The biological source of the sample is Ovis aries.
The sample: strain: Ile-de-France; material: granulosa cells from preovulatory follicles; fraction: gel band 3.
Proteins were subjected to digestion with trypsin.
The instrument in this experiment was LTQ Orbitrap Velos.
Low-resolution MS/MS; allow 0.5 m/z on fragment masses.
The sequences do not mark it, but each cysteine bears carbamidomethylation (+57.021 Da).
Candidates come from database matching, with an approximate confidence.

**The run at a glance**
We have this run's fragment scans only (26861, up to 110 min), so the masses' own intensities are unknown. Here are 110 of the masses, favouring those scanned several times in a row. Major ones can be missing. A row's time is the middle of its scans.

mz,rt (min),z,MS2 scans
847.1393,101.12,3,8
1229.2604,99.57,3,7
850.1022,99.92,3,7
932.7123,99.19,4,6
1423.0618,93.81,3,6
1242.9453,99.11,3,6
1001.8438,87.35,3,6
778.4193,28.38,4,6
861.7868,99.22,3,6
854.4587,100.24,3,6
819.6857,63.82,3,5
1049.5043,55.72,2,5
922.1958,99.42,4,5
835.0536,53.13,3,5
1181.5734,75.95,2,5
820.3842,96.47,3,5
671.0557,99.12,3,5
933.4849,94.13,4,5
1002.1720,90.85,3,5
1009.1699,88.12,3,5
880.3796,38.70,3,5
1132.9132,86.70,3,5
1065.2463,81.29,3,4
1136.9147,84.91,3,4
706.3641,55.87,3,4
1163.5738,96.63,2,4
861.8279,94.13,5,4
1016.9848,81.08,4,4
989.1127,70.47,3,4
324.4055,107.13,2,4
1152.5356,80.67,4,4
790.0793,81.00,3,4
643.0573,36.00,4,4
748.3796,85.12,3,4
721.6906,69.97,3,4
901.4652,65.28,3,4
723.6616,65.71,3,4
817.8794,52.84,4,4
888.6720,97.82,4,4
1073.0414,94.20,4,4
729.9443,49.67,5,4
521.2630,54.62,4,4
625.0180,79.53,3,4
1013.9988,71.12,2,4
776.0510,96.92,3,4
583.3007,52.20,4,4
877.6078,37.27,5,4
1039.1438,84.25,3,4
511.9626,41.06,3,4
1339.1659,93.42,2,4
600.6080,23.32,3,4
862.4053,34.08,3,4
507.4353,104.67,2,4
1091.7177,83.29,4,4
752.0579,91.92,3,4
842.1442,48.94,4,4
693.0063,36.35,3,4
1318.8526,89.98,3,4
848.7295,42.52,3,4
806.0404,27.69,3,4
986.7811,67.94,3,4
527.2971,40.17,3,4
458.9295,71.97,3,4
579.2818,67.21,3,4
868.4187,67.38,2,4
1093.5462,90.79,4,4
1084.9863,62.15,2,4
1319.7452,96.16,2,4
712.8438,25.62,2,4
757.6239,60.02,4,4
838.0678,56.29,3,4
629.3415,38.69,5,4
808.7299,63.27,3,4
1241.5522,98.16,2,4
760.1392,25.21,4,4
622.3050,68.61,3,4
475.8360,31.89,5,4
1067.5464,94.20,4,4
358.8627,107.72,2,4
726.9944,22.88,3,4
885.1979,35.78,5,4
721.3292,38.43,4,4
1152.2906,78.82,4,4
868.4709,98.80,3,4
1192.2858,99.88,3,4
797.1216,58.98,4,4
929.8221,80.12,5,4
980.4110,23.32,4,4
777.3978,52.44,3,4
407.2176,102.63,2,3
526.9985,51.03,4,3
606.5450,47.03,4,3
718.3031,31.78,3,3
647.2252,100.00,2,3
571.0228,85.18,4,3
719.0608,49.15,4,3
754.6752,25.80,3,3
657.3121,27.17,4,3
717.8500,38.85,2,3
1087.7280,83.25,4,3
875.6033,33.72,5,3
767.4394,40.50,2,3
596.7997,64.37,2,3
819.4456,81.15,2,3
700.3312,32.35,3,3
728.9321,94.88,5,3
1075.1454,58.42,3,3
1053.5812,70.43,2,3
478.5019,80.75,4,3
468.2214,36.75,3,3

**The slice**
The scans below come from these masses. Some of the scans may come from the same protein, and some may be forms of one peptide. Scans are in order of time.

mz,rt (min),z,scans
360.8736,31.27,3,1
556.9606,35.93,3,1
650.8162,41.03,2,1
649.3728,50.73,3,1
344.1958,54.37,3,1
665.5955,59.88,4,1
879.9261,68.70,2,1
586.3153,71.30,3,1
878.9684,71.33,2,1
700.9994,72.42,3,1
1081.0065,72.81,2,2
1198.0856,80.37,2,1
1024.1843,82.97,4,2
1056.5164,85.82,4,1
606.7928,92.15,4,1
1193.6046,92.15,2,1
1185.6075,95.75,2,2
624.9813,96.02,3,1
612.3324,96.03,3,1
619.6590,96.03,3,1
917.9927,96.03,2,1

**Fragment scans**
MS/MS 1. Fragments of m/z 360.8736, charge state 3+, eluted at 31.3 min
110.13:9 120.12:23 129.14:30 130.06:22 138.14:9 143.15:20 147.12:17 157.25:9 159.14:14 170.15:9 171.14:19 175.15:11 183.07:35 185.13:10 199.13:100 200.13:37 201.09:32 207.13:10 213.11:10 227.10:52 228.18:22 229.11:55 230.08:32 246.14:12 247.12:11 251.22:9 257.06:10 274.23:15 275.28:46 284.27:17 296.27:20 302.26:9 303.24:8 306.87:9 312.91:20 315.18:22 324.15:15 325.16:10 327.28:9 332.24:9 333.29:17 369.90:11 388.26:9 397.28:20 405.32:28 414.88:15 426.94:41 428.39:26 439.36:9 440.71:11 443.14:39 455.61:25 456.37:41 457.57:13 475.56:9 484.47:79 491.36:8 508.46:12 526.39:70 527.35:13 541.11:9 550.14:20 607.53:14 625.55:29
Peak labels: y8^2 = 484.47 | y4 = 526.39 | b2 or b4^2 = 229.11 | y7^2 = 426.94 | b4 = 456.37 | y1-H2O = 129.14 | y5 = 625.55 | y3 = 397.28 | y2 = 284.27 | y1 = 147.12 | y4+i = 527.35 | b4+i = 457.57 | y6^2 = 369.90 | Imm-H = 110.13
Leading candidate: LDNIVEIHK
Confidence in the match: 0.99
Other possibilities: none

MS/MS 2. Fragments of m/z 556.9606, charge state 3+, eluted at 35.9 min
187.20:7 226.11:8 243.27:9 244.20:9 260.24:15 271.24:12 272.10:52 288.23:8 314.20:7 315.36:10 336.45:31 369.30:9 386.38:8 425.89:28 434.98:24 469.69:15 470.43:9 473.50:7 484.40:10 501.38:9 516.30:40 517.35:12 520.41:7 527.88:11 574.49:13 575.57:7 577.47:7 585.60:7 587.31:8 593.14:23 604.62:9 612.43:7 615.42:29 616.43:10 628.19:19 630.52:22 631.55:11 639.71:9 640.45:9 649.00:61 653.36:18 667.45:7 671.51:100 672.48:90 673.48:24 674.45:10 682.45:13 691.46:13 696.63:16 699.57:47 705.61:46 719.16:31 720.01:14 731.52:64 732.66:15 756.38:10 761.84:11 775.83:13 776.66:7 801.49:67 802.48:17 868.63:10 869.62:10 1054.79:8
Peak labels: b7 = 801.49 | y6 = 731.52 | b11^2 = 649.00 | b2 = 272.10 | y12^2 = 699.57 | b12^2 = 705.61 | b4 = 516.30 | b5 = 615.42 | y7-H2O^2 = 425.89 | y7^2 = 434.98 | y5 = 630.52 | b7+i = 802.48 | b12-H2O^2 = 696.63 | y2 = 260.24 | y6+i = 732.66 | b8^2 = 469.69 | b4+i = 517.35 | y5+i = 631.55 | b13^2 = 761.84 | y9^2 = 527.88 | y4-NH3 = 484.40 | b5+i = 616.43 | y7 = 868.63 | b3 = 369.30 | a2 = 244.20 | y2-NH3 = 243.27 | y4 = 501.38 | y9 = 1054.79 | y5-H2O = 612.43 | y10^2 = 577.47 | b9^2 = 520.41 | y3^2 = 187.20
Leading candidate: RDPFVGEHTEQILK
Confidence in the match: 0.99
Other possibilities: none

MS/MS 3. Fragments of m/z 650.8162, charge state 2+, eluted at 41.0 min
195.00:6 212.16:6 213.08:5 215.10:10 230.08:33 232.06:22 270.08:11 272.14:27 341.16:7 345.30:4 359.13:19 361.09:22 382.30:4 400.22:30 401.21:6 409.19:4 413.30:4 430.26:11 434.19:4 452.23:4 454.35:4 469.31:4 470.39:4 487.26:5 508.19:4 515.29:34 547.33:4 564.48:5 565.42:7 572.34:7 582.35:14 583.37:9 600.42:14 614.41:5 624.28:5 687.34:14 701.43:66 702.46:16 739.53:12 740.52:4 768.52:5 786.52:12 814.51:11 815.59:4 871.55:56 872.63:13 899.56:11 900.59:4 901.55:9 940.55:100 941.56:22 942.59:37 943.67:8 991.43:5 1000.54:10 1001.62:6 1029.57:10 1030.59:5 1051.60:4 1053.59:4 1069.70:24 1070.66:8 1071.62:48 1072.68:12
Peak labels: y5 = 701.43 | y7 = 871.55 | y9 = 1071.62 | y8 = 942.59 | y4 = 515.29 | b2 = 230.08 | y3 = 400.22 | y2 = 272.14 | b3 = 359.13 | y5+i = 702.46 | b6 = 600.42 | b6-H2O = 582.35 | y7+i = 872.63 | y9+i = 1072.68 | b7 = 786.52 | b4 = 430.26 | y6 = 814.51 | b9 = 1029.57 | b8 = 901.55 | y8+i = 943.67 | a6 = 572.34 | b3-H2O = 341.16 | b2-H2O = 212.16 | y3+i = 401.21 | b5 = 487.26 | b9+i = 1030.59 | b7-H2O = 768.52 | y3-H2O = 382.30 | y6+i = 815.59 | b4-NH3 = 413.30 | b5-H2O = 469.31 | y9-H2O = 1053.59
Leading candidate: TQEAGLWDQPR
Confidence in the match: 0.99
Other possibilities: none

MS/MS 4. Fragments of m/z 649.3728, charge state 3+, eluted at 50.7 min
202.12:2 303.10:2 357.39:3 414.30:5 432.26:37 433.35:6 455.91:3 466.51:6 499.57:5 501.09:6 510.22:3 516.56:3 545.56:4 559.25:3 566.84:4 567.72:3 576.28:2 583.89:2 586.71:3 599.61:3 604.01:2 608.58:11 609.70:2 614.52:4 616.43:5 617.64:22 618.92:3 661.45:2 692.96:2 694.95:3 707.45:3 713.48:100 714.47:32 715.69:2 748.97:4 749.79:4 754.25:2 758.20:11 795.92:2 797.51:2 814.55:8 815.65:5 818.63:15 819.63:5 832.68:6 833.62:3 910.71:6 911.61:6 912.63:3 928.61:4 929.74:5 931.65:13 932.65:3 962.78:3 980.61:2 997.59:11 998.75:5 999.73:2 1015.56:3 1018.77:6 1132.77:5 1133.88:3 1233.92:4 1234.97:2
Peak labels: y7 = 713.48 | y4 = 432.26 | y7+i = 714.47 | b12^2 = 617.64 | b8 = 818.63 | b9 = 931.65 | b15^2 = 758.20 | b12-H2O^2 or b6 = 608.58 | y10-H2O = 997.59 | y8 = 814.55 | b10 = 1018.77 | b9^2 = 466.51 | y4+i = 433.35 | y8+i = 815.65 | y4-H2O = 414.30 | y10-H2O+i = 998.75 | b8+i = 819.63 | b11 = 1132.77 | y6 = 616.43 | b12 = 1233.92 | y9 = 928.61 | b11+i = 1133.88 | b9+i = 932.65 | y10 = 1015.56 | b12+i = 1234.97
Leading candidate: VSPRPAPLLSNTPALPSTK
Confidence in the match: 0.99
Other possibilities: none

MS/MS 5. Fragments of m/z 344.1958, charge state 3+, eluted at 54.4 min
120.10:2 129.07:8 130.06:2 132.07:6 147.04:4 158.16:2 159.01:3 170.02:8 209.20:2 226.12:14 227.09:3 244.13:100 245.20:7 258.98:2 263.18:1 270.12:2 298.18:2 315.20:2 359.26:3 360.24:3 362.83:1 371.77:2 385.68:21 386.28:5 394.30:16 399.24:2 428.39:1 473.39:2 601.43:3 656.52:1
Peak labels: y2 = 244.13 | b6-NH3^2 or b6-H2O^2 = 385.68 | b6^2 = 394.30 | y2-H2O = 226.12 | y1-H2O = 129.07 | y1 = 147.04 | y3 = 359.26 | b2-NH3 = 298.18 | Imm-F = 120.10 | b2 = 315.20
Leading candidate: WKIPFDPK
Confidence in the match: 0.99
Other possibilities: none

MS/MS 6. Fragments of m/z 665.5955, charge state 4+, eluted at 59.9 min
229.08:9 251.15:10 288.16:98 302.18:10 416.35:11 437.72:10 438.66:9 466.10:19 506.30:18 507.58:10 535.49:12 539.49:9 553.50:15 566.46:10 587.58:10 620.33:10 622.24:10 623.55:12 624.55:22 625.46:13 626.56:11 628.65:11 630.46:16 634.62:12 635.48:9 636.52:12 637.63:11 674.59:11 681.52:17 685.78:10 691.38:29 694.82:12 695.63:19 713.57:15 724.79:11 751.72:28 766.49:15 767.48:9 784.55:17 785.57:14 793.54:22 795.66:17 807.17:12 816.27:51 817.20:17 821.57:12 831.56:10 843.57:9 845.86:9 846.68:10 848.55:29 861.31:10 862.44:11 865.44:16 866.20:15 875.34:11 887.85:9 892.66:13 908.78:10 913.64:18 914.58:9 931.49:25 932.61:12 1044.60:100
Peak labels: no ion series assigned
Leading candidate: unknown

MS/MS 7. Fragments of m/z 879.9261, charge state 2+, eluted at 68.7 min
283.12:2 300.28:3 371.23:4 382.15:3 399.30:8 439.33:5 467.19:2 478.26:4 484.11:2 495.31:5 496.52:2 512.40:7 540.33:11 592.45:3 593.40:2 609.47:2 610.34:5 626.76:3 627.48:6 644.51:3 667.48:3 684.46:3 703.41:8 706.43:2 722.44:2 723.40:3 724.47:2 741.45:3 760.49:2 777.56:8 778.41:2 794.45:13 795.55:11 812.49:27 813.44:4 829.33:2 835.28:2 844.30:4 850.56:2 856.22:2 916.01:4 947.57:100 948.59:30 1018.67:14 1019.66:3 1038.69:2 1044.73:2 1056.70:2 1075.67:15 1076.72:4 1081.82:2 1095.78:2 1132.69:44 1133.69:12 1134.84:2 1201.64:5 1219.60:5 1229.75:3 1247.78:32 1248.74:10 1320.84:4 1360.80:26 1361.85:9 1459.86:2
Peak labels: y7 = 947.57 | y10 = 1132.69 | y11 = 1247.78 | y7+i = 948.59 | b9 = 812.49 | y12 = 1360.80 | y9 = 1075.67 | y8 = 1018.67 | b9-H2O = 794.45 | y10+i = 1133.69 | y4 = 540.33 | y11+i = 1248.74 | y12+i = 1361.85 | y5 = 703.41 | b4 = 399.30 | b5 = 512.40 | b6 = 627.48 | b12 = 1219.60 | b6-NH3 = 610.34 | y3 = 439.33 | b12-H2O = 1201.64 | b5-NH3 = 495.31 | a4 = 371.23 | b9+i = 813.44 | b13 = 1320.84 | y9+i = 1076.72 | y11-H2O = 1229.75 | y8+i = 1019.66 | b3 = 300.28 | b8-H2O = 723.40 | b7-NH3 = 667.48 | b7 = 684.46 | b4-NH3 = 382.15 | b8 = 741.45 | y6 = 850.56 | y13 = 1459.86 | b11-H2O = 1038.69 | b11 = 1056.70 | b6-H2O = 609.47
Leading candidate: GQNVLDGGAPFYTTYR
Confidence in the match: 0.99
Other possibilities: none

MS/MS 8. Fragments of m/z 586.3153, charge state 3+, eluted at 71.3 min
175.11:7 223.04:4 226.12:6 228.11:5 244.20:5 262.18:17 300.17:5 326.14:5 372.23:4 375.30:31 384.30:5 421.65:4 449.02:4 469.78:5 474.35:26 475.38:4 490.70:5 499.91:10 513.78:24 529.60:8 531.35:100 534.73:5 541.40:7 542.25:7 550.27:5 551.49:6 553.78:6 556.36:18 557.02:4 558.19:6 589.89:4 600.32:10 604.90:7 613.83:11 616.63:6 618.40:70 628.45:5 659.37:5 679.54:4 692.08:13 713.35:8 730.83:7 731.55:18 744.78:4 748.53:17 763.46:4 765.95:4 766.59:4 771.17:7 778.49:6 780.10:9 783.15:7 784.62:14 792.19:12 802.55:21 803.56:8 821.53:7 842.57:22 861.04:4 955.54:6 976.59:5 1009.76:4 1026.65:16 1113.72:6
Peak labels: y5 = 531.35 | y6 = 618.40 | y3 = 375.30 | y4 = 474.35 | b10^2 = 513.78 | b8 = 842.57 | y8 = 802.55 | y7 = 731.55 | y2 = 262.18 | b15^2 = 748.53 | b10 = 1026.65 | b14^2 = 692.08 | b16^2 = 792.19 | b12^2 = 613.83 | y6-H2O = 600.32 | y8+i = 803.56 | y1 = 175.11 | b9 = 955.54 | y2-H2O = 244.20 | b8^2 = 421.65 | y4+i = 475.38
Leading candidate: AAGHDINYLALSGVLSR
Confidence in the match: 0.99
Other possibilities: none

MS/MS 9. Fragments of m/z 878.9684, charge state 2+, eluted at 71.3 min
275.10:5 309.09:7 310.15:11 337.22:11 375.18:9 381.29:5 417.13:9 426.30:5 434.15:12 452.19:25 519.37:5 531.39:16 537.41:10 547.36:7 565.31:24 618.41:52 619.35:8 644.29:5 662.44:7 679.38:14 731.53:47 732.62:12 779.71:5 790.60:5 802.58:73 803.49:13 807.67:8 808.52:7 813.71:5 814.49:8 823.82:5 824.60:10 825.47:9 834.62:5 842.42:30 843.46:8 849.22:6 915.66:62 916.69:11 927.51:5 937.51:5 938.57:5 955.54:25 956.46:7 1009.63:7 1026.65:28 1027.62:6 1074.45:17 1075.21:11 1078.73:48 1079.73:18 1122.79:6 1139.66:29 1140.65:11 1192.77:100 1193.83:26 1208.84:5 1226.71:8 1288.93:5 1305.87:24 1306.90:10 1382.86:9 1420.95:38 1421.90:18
The same neutral mass as scan 8, at another charge and at about the same time. Recurring here: that scan's b8, b9, b10, y3, y5, y6, y7 and y8.
Peak labels: y11 = 1192.77 | y8 = 802.58 | y9 = 915.66 | y6 = 618.41 | y10 = 1078.73 | y7 = 731.53 | y13 = 1420.95 | b8 = 842.42 | b11 = 1139.66 | b10 = 1026.65 | y11+i = 1193.83 | b9 = 955.54 | b5 = 452.19 | y12 = 1305.87 | b6 = 565.31 | y10+i = 1079.73 | y13+i = 1421.90 | y5 = 531.39 | b7 = 679.38 | y8+i = 803.49 | b5-H2O = 434.15 | y7+i = 732.62 | b4 = 337.22 | b11+i = 1140.65 | y9+i = 916.69 | y12+i = 1306.90 | a6 = 537.41 | b14 = 1382.86 | y3 = 375.18 | b12 = 1226.71 | y6+i = 619.35 | b8+i = 843.46 | a8 = 814.49 | b6-H2O = 547.36 | b9+i = 956.46 | b7-NH3 = 662.44 | b10-NH3 = 1009.63 | b10+i = 1027.62 | y14^2 = 779.71 | b9-NH3 = 938.57 | b9-H2O = 937.51 | a9 = 927.51 | y16-H2O^2 = 834.62 | y12-NH3 = 1288.93
Leading candidate: AAGHDINYLALSGVLSR
Confidence in the match: 0.99
Other possibilities: none

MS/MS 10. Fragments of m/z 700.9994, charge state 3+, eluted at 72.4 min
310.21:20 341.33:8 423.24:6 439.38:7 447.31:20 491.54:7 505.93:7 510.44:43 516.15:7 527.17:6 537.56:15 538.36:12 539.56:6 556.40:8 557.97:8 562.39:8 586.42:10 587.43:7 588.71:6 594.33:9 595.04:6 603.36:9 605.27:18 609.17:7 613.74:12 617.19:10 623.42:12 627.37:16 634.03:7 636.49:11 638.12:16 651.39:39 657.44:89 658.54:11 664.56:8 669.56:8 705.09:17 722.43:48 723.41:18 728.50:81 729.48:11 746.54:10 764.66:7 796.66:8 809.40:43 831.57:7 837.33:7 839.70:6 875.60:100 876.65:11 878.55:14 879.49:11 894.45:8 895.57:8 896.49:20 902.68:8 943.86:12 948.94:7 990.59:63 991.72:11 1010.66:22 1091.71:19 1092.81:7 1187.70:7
Peak labels: y7 = 875.60 | y5 = 657.44 | y6 = 728.50 | y8 = 990.59 | b7 = 722.43 | b8 = 809.40 | y4 = 510.44 | b6 = 651.39 | b10 = 1010.66 | b9 or b17^2 = 896.49 | y2 = 310.21 | y9 = 1091.71 | b7+i = 723.41 | y11-H2O^2 = 638.12 | y9-H2O^2 = 537.56 | b12^2 = 613.74 | a6 = 623.42 | y8+i = 991.72 | y6+i = 729.48 | y5+i = 658.54 | y7+i = 876.65 | y10^2 = 603.36 | b15^2 = 796.66 | b11^2 = 556.40 | y10-H2O = 1187.70 | y9+i = 1092.81 | b10^2 = 505.93 | y3 = 423.24
Leading candidate: VDDHALASSNTDFAFSLYK
Confidence in the match: 0.99
Other possibilities: none

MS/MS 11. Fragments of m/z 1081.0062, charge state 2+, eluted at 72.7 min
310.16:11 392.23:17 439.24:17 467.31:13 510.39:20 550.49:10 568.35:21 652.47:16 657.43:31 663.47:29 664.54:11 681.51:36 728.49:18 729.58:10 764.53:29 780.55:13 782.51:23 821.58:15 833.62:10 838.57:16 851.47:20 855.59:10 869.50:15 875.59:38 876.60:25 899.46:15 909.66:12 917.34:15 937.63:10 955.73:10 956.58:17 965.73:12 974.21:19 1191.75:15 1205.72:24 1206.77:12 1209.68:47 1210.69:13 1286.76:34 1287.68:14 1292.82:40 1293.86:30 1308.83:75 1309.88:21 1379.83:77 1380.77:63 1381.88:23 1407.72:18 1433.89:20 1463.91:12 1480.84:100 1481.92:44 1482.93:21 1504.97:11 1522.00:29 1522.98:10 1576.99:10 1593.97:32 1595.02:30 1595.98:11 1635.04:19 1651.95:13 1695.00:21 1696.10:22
Peak labels: y13 = 1480.84 | y12 = 1379.83 | y12+i = 1380.77 | y13+i = 1481.92 | y11 = 1292.82 | y7 = 875.59 | b6 = 681.51 | b12 = 1286.76 | y14 = 1593.97 | y5 = 657.43 | y11+i = 1293.86 | y14+i = 1595.02 | b7-H2O = 764.53 | b6-H2O = 663.47 | y7+i = 876.60 | y10 = 1205.72 | b7 = 782.51 | y15+i = 1696.10 | b5 = 568.35 | y15 = 1695.00 | b13 = 1433.89 | y4 = 510.39 | b8-H2O = 851.47 | y17^2 = 974.21 | y6 = 728.49 | a4 = 439.24 | b9 = 956.58 | b8 = 869.50 | b12+i = 1287.68 | b4 = 467.31 | b15 = 1651.95 | y10+i = 1206.77 | b14 = 1504.97 | y2 = 310.16 | b6-H2O+i = 664.54 | y6+i = 729.58 | b5-H2O = 550.49
Leading candidate: VDDHTLTSSNTDFAFSLYK
Confidence in the match: 0.99
Other possibilities: none

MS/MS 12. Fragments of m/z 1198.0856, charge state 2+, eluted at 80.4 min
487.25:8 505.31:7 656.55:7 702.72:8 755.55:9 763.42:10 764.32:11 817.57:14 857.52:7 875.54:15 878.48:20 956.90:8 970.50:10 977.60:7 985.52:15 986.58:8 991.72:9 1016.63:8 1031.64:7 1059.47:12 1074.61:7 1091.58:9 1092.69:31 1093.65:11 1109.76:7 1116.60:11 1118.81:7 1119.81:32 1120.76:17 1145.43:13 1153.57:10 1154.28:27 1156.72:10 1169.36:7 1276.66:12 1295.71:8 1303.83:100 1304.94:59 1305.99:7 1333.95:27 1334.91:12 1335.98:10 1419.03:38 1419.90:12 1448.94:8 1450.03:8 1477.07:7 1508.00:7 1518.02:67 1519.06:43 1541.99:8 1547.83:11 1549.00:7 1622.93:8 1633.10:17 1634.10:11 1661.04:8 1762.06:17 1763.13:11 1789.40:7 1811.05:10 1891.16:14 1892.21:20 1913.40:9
Peak labels: b13 = 1303.83 | b15 = 1518.02 | b13+i = 1304.94 | b15+i = 1519.06 | b14 = 1419.03 | b11 = 1119.81 | y11 = 1092.69 | y9 = 878.48 | b18+i = 1892.21 | b11+i = 1120.76 | b17 = 1762.06 | b16 = 1633.10 | b18 = 1891.16 | y13 = 1276.66 | b14+i = 1419.90 | b16+i = 1634.10 | y11+i = 1093.65 | b17+i = 1763.13 | y8 = 763.42 | b9 = 991.72 | b7 = 755.55 | y17-H2O = 1622.93 | y16 = 1541.99 | b6 = 656.55 | b10-NH3 = 1031.64 | y10 = 977.60 | y6 = 505.31 | y11-H2O = 1074.61
Leading candidate: DLVVTQVVHGAALDVDEEGTEGAA
Confidence in the match: 0.99
Other possibilities: none

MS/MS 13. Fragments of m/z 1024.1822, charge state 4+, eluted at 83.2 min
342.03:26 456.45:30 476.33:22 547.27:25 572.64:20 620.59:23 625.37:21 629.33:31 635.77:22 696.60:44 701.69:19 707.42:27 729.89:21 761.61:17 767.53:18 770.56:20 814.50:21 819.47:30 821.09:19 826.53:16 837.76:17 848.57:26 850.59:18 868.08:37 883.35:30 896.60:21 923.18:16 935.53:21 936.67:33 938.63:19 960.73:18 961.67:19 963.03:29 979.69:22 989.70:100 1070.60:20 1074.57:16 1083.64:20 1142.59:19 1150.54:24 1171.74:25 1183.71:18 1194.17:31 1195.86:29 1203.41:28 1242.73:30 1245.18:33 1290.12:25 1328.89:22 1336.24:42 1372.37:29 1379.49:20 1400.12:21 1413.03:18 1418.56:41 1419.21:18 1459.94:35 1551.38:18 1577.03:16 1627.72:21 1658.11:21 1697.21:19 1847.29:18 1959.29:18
Peak labels: no ion series assigned
Leading candidate: no peptide assigned

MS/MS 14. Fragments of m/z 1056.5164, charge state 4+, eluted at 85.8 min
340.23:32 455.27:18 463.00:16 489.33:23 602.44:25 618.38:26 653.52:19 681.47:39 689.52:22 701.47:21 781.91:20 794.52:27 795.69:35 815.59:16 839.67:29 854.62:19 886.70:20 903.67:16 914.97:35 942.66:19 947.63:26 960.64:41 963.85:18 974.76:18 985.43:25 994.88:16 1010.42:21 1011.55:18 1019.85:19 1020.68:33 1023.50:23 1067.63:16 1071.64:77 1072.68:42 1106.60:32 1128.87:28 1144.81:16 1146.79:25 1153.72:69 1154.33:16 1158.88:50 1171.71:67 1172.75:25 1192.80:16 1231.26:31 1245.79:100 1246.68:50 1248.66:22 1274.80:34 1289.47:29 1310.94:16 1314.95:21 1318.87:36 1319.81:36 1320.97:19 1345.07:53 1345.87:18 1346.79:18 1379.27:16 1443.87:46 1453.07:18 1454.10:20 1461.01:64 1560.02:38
Peak labels: y12 = 1245.79 | y10 = 1071.64 | b10-H2O = 1153.72 | b10 = 1171.71 | y12+i = 1246.68 | y14 = 1443.87 | b6 = 681.47 | b11 = 1318.87 | b11+i = 1319.81 | b3-H2O = 340.23 | y23^2 = 1231.26 | y35^3 = 1289.47 | b7 = 794.52 | y5 = 618.38 | b10+i = 1172.75 | y4 = 489.33 | y6 = 689.52 | b17^2 = 1010.42 | a6 = 653.52 | b4 = 455.27 | y27^2 = 1453.07 | y8 = 903.67
Leading candidate: HGYPLIIYDVFPDACKEFLDAGEQVVSSPADVAEKADR picked at isotope +1
Confidence in the match: 0.99
Other possibilities: none

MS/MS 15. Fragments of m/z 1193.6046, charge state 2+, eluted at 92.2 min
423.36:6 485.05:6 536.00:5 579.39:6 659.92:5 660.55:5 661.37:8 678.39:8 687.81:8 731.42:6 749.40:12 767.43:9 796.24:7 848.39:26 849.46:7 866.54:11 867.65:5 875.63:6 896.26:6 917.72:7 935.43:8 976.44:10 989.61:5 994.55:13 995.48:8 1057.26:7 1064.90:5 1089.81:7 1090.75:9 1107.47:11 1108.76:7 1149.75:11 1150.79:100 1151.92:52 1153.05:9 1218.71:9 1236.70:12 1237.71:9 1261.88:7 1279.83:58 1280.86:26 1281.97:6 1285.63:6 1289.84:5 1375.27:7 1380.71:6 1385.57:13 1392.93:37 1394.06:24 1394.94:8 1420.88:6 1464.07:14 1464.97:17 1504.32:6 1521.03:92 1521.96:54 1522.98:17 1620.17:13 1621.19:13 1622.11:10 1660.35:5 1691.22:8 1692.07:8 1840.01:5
Peak labels: y9 = 1150.79 | y13 = 1521.03 | y10 = 1279.83 | y13+i = 1521.96 | y9+i = 1151.92 | y11 = 1392.93 | b9-H2O = 848.39 | y10+i = 1280.86 | y11+i = 1394.06 | y12 = 1464.07 | b11 = 994.55 | y14 = 1620.17 | y14+i = 1621.19 | b8-H2O = 749.40 | b13 = 1236.70 | b9 = 866.54 | b13-H2O = 1218.71 | b13+i = 1237.71 | b8 = 767.43 | y15+i = 1692.07 | y15 = 1691.22 | b7-H2O = 678.39 | b11+i = 995.48 | y10-H2O = 1261.88 | b9+i = 867.65
Leading candidate: TADGGFM(ox)AVGALEPQFYELLIK
Confidence in the match: 0.90
Other possibilities: none

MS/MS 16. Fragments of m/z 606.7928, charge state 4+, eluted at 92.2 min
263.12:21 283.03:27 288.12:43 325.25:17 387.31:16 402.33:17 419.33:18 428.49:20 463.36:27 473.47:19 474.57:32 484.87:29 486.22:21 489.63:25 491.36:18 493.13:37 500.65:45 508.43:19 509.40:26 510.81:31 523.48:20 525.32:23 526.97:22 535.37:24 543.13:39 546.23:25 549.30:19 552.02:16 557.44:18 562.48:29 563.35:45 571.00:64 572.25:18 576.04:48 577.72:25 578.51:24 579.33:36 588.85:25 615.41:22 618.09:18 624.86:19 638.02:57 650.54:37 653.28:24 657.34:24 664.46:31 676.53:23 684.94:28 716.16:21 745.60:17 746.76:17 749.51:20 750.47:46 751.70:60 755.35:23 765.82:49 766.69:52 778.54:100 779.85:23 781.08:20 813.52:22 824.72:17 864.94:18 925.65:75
Peak labels: y6 = 778.54 | y7 = 925.65 | y12^2 = 751.70 | b13^2 = 638.02 | y9^2 = 576.04 | b15^2 = 750.47 | b3 = 288.12 | y13^2 = 779.85 | y5 = 615.41 | y4 = 486.22 | y11^2 = 716.16 | b6 = 549.30 | y15^2 = 864.94 | b5 = 402.33
Leading candidate: TADGGFM(ox)AVGALEPQFYELLIK plus a calcium ion in place of two protons (+37.947 Da), site not determined
Confidence in the match: 0.90
Other possibilities: none

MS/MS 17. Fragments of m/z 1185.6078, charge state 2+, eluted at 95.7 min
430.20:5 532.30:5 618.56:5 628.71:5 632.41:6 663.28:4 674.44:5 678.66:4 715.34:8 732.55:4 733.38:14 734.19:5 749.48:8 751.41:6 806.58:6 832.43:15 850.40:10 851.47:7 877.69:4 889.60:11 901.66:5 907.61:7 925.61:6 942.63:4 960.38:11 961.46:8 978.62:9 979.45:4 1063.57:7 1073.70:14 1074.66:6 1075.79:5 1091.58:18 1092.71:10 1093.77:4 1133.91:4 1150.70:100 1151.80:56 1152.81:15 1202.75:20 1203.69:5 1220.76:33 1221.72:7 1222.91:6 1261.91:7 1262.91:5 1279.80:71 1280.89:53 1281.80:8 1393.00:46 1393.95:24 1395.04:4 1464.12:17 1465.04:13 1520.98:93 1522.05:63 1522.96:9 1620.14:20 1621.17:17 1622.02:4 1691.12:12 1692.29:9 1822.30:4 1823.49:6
Relative to scan 15, the neutral mass is about 15.99 Da lighter. Recurring here: that scan's y9, y10, y11, y12, y13, y14 and y15. Shifted by that mass: that scan's b8 to 751.41, b9 to 850.40, b11 to 978.62, b13 to 1220.76.
Peak labels: y9 = 1150.70 | y13 = 1520.98 | y10 = 1279.80 | y13+i = 1522.05 | y9+i = 1151.80 | y10+i = 1280.89 | y11 = 1393.00 | b13 = 1220.76 | y11+i = 1393.95 | b13-H2O = 1202.75 | y14 = 1620.14 | b12 = 1091.58 | y12 = 1464.12 | y14+i = 1621.17 | b9-H2O = 832.43 | b12-H2O = 1073.70 | b8-H2O = 733.38 | y12+i = 1465.04 | y15 = 1691.12 | b10-H2O = 889.60 | b9 = 850.40 | b12+i = 1092.71 | b11 = 978.62 | y15+i = 1692.29 | y10-H2O = 1261.91 | b9+i = 851.47 | b13+i = 1221.72 | b12-H2O+i = 1074.66 | y7 = 925.61 | b8 = 751.41 | y16+i = 1823.49 | b8-H2O+i = 734.19 | b13-H2O+i = 1203.69 | y16 = 1822.30 | y9-NH3 = 1133.91 | y12^2 = 732.55 | b11+i = 979.45
Leading candidate: TADGGFMAVGALEPQFYELLIK
Confidence in the match: 0.90
Other possibilities: none

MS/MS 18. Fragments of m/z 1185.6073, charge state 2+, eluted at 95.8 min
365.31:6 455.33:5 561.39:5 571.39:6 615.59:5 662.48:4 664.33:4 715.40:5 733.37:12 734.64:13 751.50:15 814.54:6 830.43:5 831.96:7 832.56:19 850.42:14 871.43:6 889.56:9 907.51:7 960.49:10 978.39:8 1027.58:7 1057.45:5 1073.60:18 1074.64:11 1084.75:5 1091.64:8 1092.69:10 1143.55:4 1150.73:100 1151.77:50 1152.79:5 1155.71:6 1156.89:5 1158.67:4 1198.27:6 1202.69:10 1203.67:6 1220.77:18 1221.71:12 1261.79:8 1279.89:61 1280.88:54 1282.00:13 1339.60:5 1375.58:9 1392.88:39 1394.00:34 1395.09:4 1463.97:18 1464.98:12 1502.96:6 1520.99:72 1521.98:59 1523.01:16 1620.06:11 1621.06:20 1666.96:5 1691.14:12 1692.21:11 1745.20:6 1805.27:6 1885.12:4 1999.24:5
The same precursor as scan 17 and at about the same time. Recurring here: scan 17's b13, y9, y10, y11, y12, y13, y14 and y15.
Peak labels: y9 = 1150.73 | y13 = 1520.99 | y10 = 1279.89 | y13+i = 1521.98 | y10+i = 1280.88 | y9+i = 1151.77 | y11 = 1392.88 | y11+i = 1394.00 | b9-H2O = 832.56 | b12-H2O = 1073.60 | b13 = 1220.77 | y12 = 1463.97 | b8 = 751.50 | b9 = 850.42 | y15 = 1691.14 | y12+i = 1464.98 | b8-H2O = 733.37 | b13+i = 1221.71 | y14 = 1620.06 | b12-H2O+i = 1074.64 | y15+i = 1692.21 | b11-H2O = 960.49 | b13-H2O = 1202.69 | b10-H2O = 889.56 | b11 = 978.39 | y10-H2O = 1261.79 | b12 = 1091.64 | b10 = 907.51 | y16-NH3 = 1805.27 | b13-H2O+i = 1203.67 | y13-H2O = 1502.96 | y5 = 615.59 | b18 = 1885.12 | b7-H2O = 662.48
Leading candidate: TADGGFMAVGALEPQFYELLIK
Confidence in the match: 0.90
Other possibilities: none

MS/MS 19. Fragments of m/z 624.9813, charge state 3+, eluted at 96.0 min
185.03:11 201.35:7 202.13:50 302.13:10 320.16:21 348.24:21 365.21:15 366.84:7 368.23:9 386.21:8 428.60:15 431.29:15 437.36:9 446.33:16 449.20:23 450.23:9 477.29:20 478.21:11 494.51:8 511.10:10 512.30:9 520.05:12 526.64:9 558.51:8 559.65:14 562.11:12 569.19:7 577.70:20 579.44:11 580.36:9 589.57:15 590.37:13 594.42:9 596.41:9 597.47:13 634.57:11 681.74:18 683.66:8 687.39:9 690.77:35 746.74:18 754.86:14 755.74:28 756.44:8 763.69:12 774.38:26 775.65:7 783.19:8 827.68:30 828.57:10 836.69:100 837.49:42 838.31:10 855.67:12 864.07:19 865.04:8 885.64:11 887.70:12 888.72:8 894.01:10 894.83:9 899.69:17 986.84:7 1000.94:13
Peak labels: y14^2 = 836.69 | b2 = 202.13 | y12^2 = 690.77 | y7 = 774.38 | b3-NH3 = 348.24 | b4-NH3 = 477.29 | y10^2 = 577.70 | b15^2 = 864.07 | y4 = 446.33 | b3 = 365.21 | y13^2 = 754.86 | y8 = 887.70 | y6 = 687.39 | y7-H2O = 756.44 | y8+i = 888.72
Leading candidate: SNYELIDILSQLGIEK and a calcium ion in place of two protons (+37.947 Da), position not fixed by the fragments
Confidence in the match: 0.90
Other possibilities: none

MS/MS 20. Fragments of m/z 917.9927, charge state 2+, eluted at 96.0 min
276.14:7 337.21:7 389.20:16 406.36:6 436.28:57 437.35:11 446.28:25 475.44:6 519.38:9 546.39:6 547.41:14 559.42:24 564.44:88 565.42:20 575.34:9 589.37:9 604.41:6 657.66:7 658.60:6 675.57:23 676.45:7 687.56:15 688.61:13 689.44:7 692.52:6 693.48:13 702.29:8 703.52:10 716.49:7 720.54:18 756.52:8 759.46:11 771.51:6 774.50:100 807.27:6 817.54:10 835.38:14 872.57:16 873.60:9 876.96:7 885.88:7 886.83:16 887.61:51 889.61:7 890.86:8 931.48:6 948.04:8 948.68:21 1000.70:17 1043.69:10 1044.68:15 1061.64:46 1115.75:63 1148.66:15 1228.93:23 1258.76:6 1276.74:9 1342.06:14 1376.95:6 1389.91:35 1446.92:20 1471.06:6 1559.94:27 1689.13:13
Against scan 19, this peptide measures about 37.95 Da lighter. The peaks in common include scan 19's y4, y6, y7 and y8.
Peak labels: y7 = 774.50 | y10 = 1115.75 | y8 = 887.61 | b9 = 1061.64 | b12 = 1389.91 | b14 = 1559.94 | y4 = 446.28 | y5 = 559.42 | y11 = 1228.93 | b8 = 948.68 | b13 = 1446.92 | b6 = 720.54 | y9 = 1000.70 | b10 = 1148.66 | b9-NH3 = 1044.68 | y6 = 687.56 | y12 = 1342.06 | b7 = 835.38 | b9-H2O = 1043.69 | b7-H2O or y14^2 = 817.54 | b6-NH3 = 703.52 | b11 = 1276.74 | b5-H2O = 589.37 | y7-H2O = 756.52 | y2 = 276.14 | a3 = 337.21 | b11-H2O = 1258.76 | y13 = 1471.06 | a6 = 692.52 | b8-NH3 = 931.48
Leading candidate: SNYELIDILSQLGIEK
Confidence in the match: 0.99
Other possibilities: none

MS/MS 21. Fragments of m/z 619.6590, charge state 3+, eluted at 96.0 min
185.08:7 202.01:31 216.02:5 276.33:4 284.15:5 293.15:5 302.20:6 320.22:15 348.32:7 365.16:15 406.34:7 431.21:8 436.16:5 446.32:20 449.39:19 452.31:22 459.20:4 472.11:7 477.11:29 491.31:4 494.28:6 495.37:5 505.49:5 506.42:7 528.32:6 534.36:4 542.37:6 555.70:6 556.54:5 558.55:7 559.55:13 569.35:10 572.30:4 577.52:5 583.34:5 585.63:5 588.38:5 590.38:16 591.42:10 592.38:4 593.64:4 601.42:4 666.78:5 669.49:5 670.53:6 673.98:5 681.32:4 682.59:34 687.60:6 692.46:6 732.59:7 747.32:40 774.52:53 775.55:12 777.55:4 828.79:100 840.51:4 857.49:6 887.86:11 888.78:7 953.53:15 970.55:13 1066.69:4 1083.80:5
Compared with scan 20, the neutral mass is about 21.98 Da heavier. The peaks in common include that scan's y2, y4, y5, y6 and y7. Shifted by that mass: that scan's b7 to 857.49, b8 to 970.55, b9 to 1083.80.
Peak labels: y14^2 = 828.79 | y7 = 774.52 | y13^2 = 747.32 | y12^2 = 682.59 | b2 = 202.01 | b8-H2O^2 or b4-NH3 = 477.11 | y4 = 446.32 | b5-NH3 = 590.38 | b3 = 365.16 | b8-NH3 = 953.53 | b8 = 970.55 | y5 = 559.55 | y7+i = 775.55 | y10^2 = 569.35 | y6 = 687.60 | b7 = 857.49 | b4 = 494.28 | b9 = 1083.80 | y6-H2O = 669.49 | b7-NH3 = 840.51 | y2 = 276.33
Leading candidate: SNYELIDILSQLGIEK with a sodium ion in place of a proton (+21.982 Da) (unlocalised)
Confidence in the match: 0.90
Other possibilities: none

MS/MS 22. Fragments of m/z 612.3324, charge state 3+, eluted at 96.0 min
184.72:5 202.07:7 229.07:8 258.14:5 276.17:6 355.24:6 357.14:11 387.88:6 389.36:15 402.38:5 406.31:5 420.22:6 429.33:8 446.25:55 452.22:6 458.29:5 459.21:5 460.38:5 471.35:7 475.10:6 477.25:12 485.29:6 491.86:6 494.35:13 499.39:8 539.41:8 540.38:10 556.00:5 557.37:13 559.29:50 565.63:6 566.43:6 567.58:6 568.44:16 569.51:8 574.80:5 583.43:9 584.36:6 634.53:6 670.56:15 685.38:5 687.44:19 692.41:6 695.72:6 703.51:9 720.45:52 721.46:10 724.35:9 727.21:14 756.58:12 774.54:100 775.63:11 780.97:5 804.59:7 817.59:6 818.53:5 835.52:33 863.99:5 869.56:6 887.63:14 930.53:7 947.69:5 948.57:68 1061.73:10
Same neutral mass as scan 20, in a different charge state and at about the same time. Recurring here: that scan's b8, b9, y2, y4, y5, y6, y7 and y8.
Peak labels: y7 = 774.54 | b8 = 948.57 | y4 = 446.25 | b6 = 720.45 | y5 = 559.29 | b7 = 835.52 | y6 = 687.44 | y6-NH3 = 670.56 | y3 = 389.36 | y13-H2O^2 = 727.21 | y8 = 887.63 | b4 = 494.35 | y7-H2O = 756.58 | b4-NH3 = 477.25 | y7+i = 775.63 | b6+i = 721.46 | b9 = 1061.73 | b13^2 = 724.35 | b6-NH3 = 703.51 | y4-NH3 = 429.33 | b2 = 202.07 | b8-H2O = 930.53 | y8-H2O = 869.56 | a6 = 692.41 | y7^2 = 387.88 | y2 = 276.17 | y2-H2O = 258.14
Leading candidate: SNYELIDILSQLGIEK
Confidence in the match: 0.99
Other possibilities: none

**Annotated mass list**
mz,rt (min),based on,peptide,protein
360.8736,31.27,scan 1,LDNIVEIHK,Alpha-methylacyl-CoA racemase (A0A835ZT89)
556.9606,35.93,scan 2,RDPFVGEHTEQILK,Alpha-methylacyl-CoA racemase (A0A835ZT89)
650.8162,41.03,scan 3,TQEAGLWDQPR,Alpha-methylacyl-CoA racemase (A0A835ZT89)
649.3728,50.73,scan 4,VSPRPAPLLSNTPALPSTK,Alpha-methylacyl-CoA racemase (A0A835ZT89)
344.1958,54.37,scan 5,WKIPFDPK,Uncharacterized protein (A0AC11BCX1)
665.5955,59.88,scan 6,unknown,-
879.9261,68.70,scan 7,GQNVLDGGAPFYTTYR,Alpha-methylacyl-CoA racemase (A0A835ZT89)
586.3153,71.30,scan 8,AAGHDINYLALSGVLSR,Alpha-methylacyl-CoA racemase (A0A835ZT89)
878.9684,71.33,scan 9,AAGHDINYLALSGVLSR,Alpha-methylacyl-CoA racemase (A0A835ZT89)
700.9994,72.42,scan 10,VDDHALASSNTDFAFSLYK,Uncharacterized protein (A0AC11BCX1)
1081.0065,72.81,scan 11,VDDHTLTSSNTDFAFSLYK,a variant or close relative of Uncharacterized protein (A0AC11BCX1)
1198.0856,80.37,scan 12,DLVVTQVVHGAALDVDEEGTEGAA,Uncharacterized protein (A0AC11BCX1)
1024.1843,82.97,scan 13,unknown,-
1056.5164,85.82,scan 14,HGYPLIIYDVFPDACKEFLDAGEQVVSSPADVAEKADR picked at isotope +1,"3-hydroxyisobutyrate dehydrogenase, mitochondrial (A0A6P7E1E3)"
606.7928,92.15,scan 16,"TADGGFM(ox)AVGALEPQFYELLIK, carrying a calcium ion in place of two protons (+37.947 Da) at an undetermined site",Alpha-methylacyl-CoA racemase (A0A835ZT89)
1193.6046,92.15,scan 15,TADGGFM(ox)AVGALEPQFYELLIK,Alpha-methylacyl-CoA racemase (A0A835ZT89)
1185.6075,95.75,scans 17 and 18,TADGGFMAVGALEPQFYELLIK,Alpha-methylacyl-CoA racemase (A0A835ZT89)
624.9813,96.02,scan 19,SNYELIDILSQLGIEK with a calcium ion in place of two protons (+37.947 Da) (unlocalised),Uncharacterized protein (A0AC11BCX1)
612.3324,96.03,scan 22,SNYELIDILSQLGIEK,Uncharacterized protein (A0AC11BCX1)
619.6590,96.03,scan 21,SNYELIDILSQLGIEK with a sodium ion in place of a proton (+21.982 Da) (unlocalised),Uncharacterized protein (A0AC11BCX1)
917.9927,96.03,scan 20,SNYELIDILSQLGIEK,Uncharacterized protein (A0AC11BCX1)

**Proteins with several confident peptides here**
- Scans 1, 2, 3, 4, 7, 8, 9, 15, 16, 17 and 18: 7 peptides of Alpha-methylacyl-CoA racemase (JEQ12_006929, A0A835ZT89). These scans cover residues 119-135, 198-246, 323-355 and 369-377 of its 382 residues.
- Scans 5, 10, 11, 12, 19, 20, 21 and 22: 5 peptides of Uncharacterized protein (LOC101116892, A0AC11BCX1) or of its close relatives.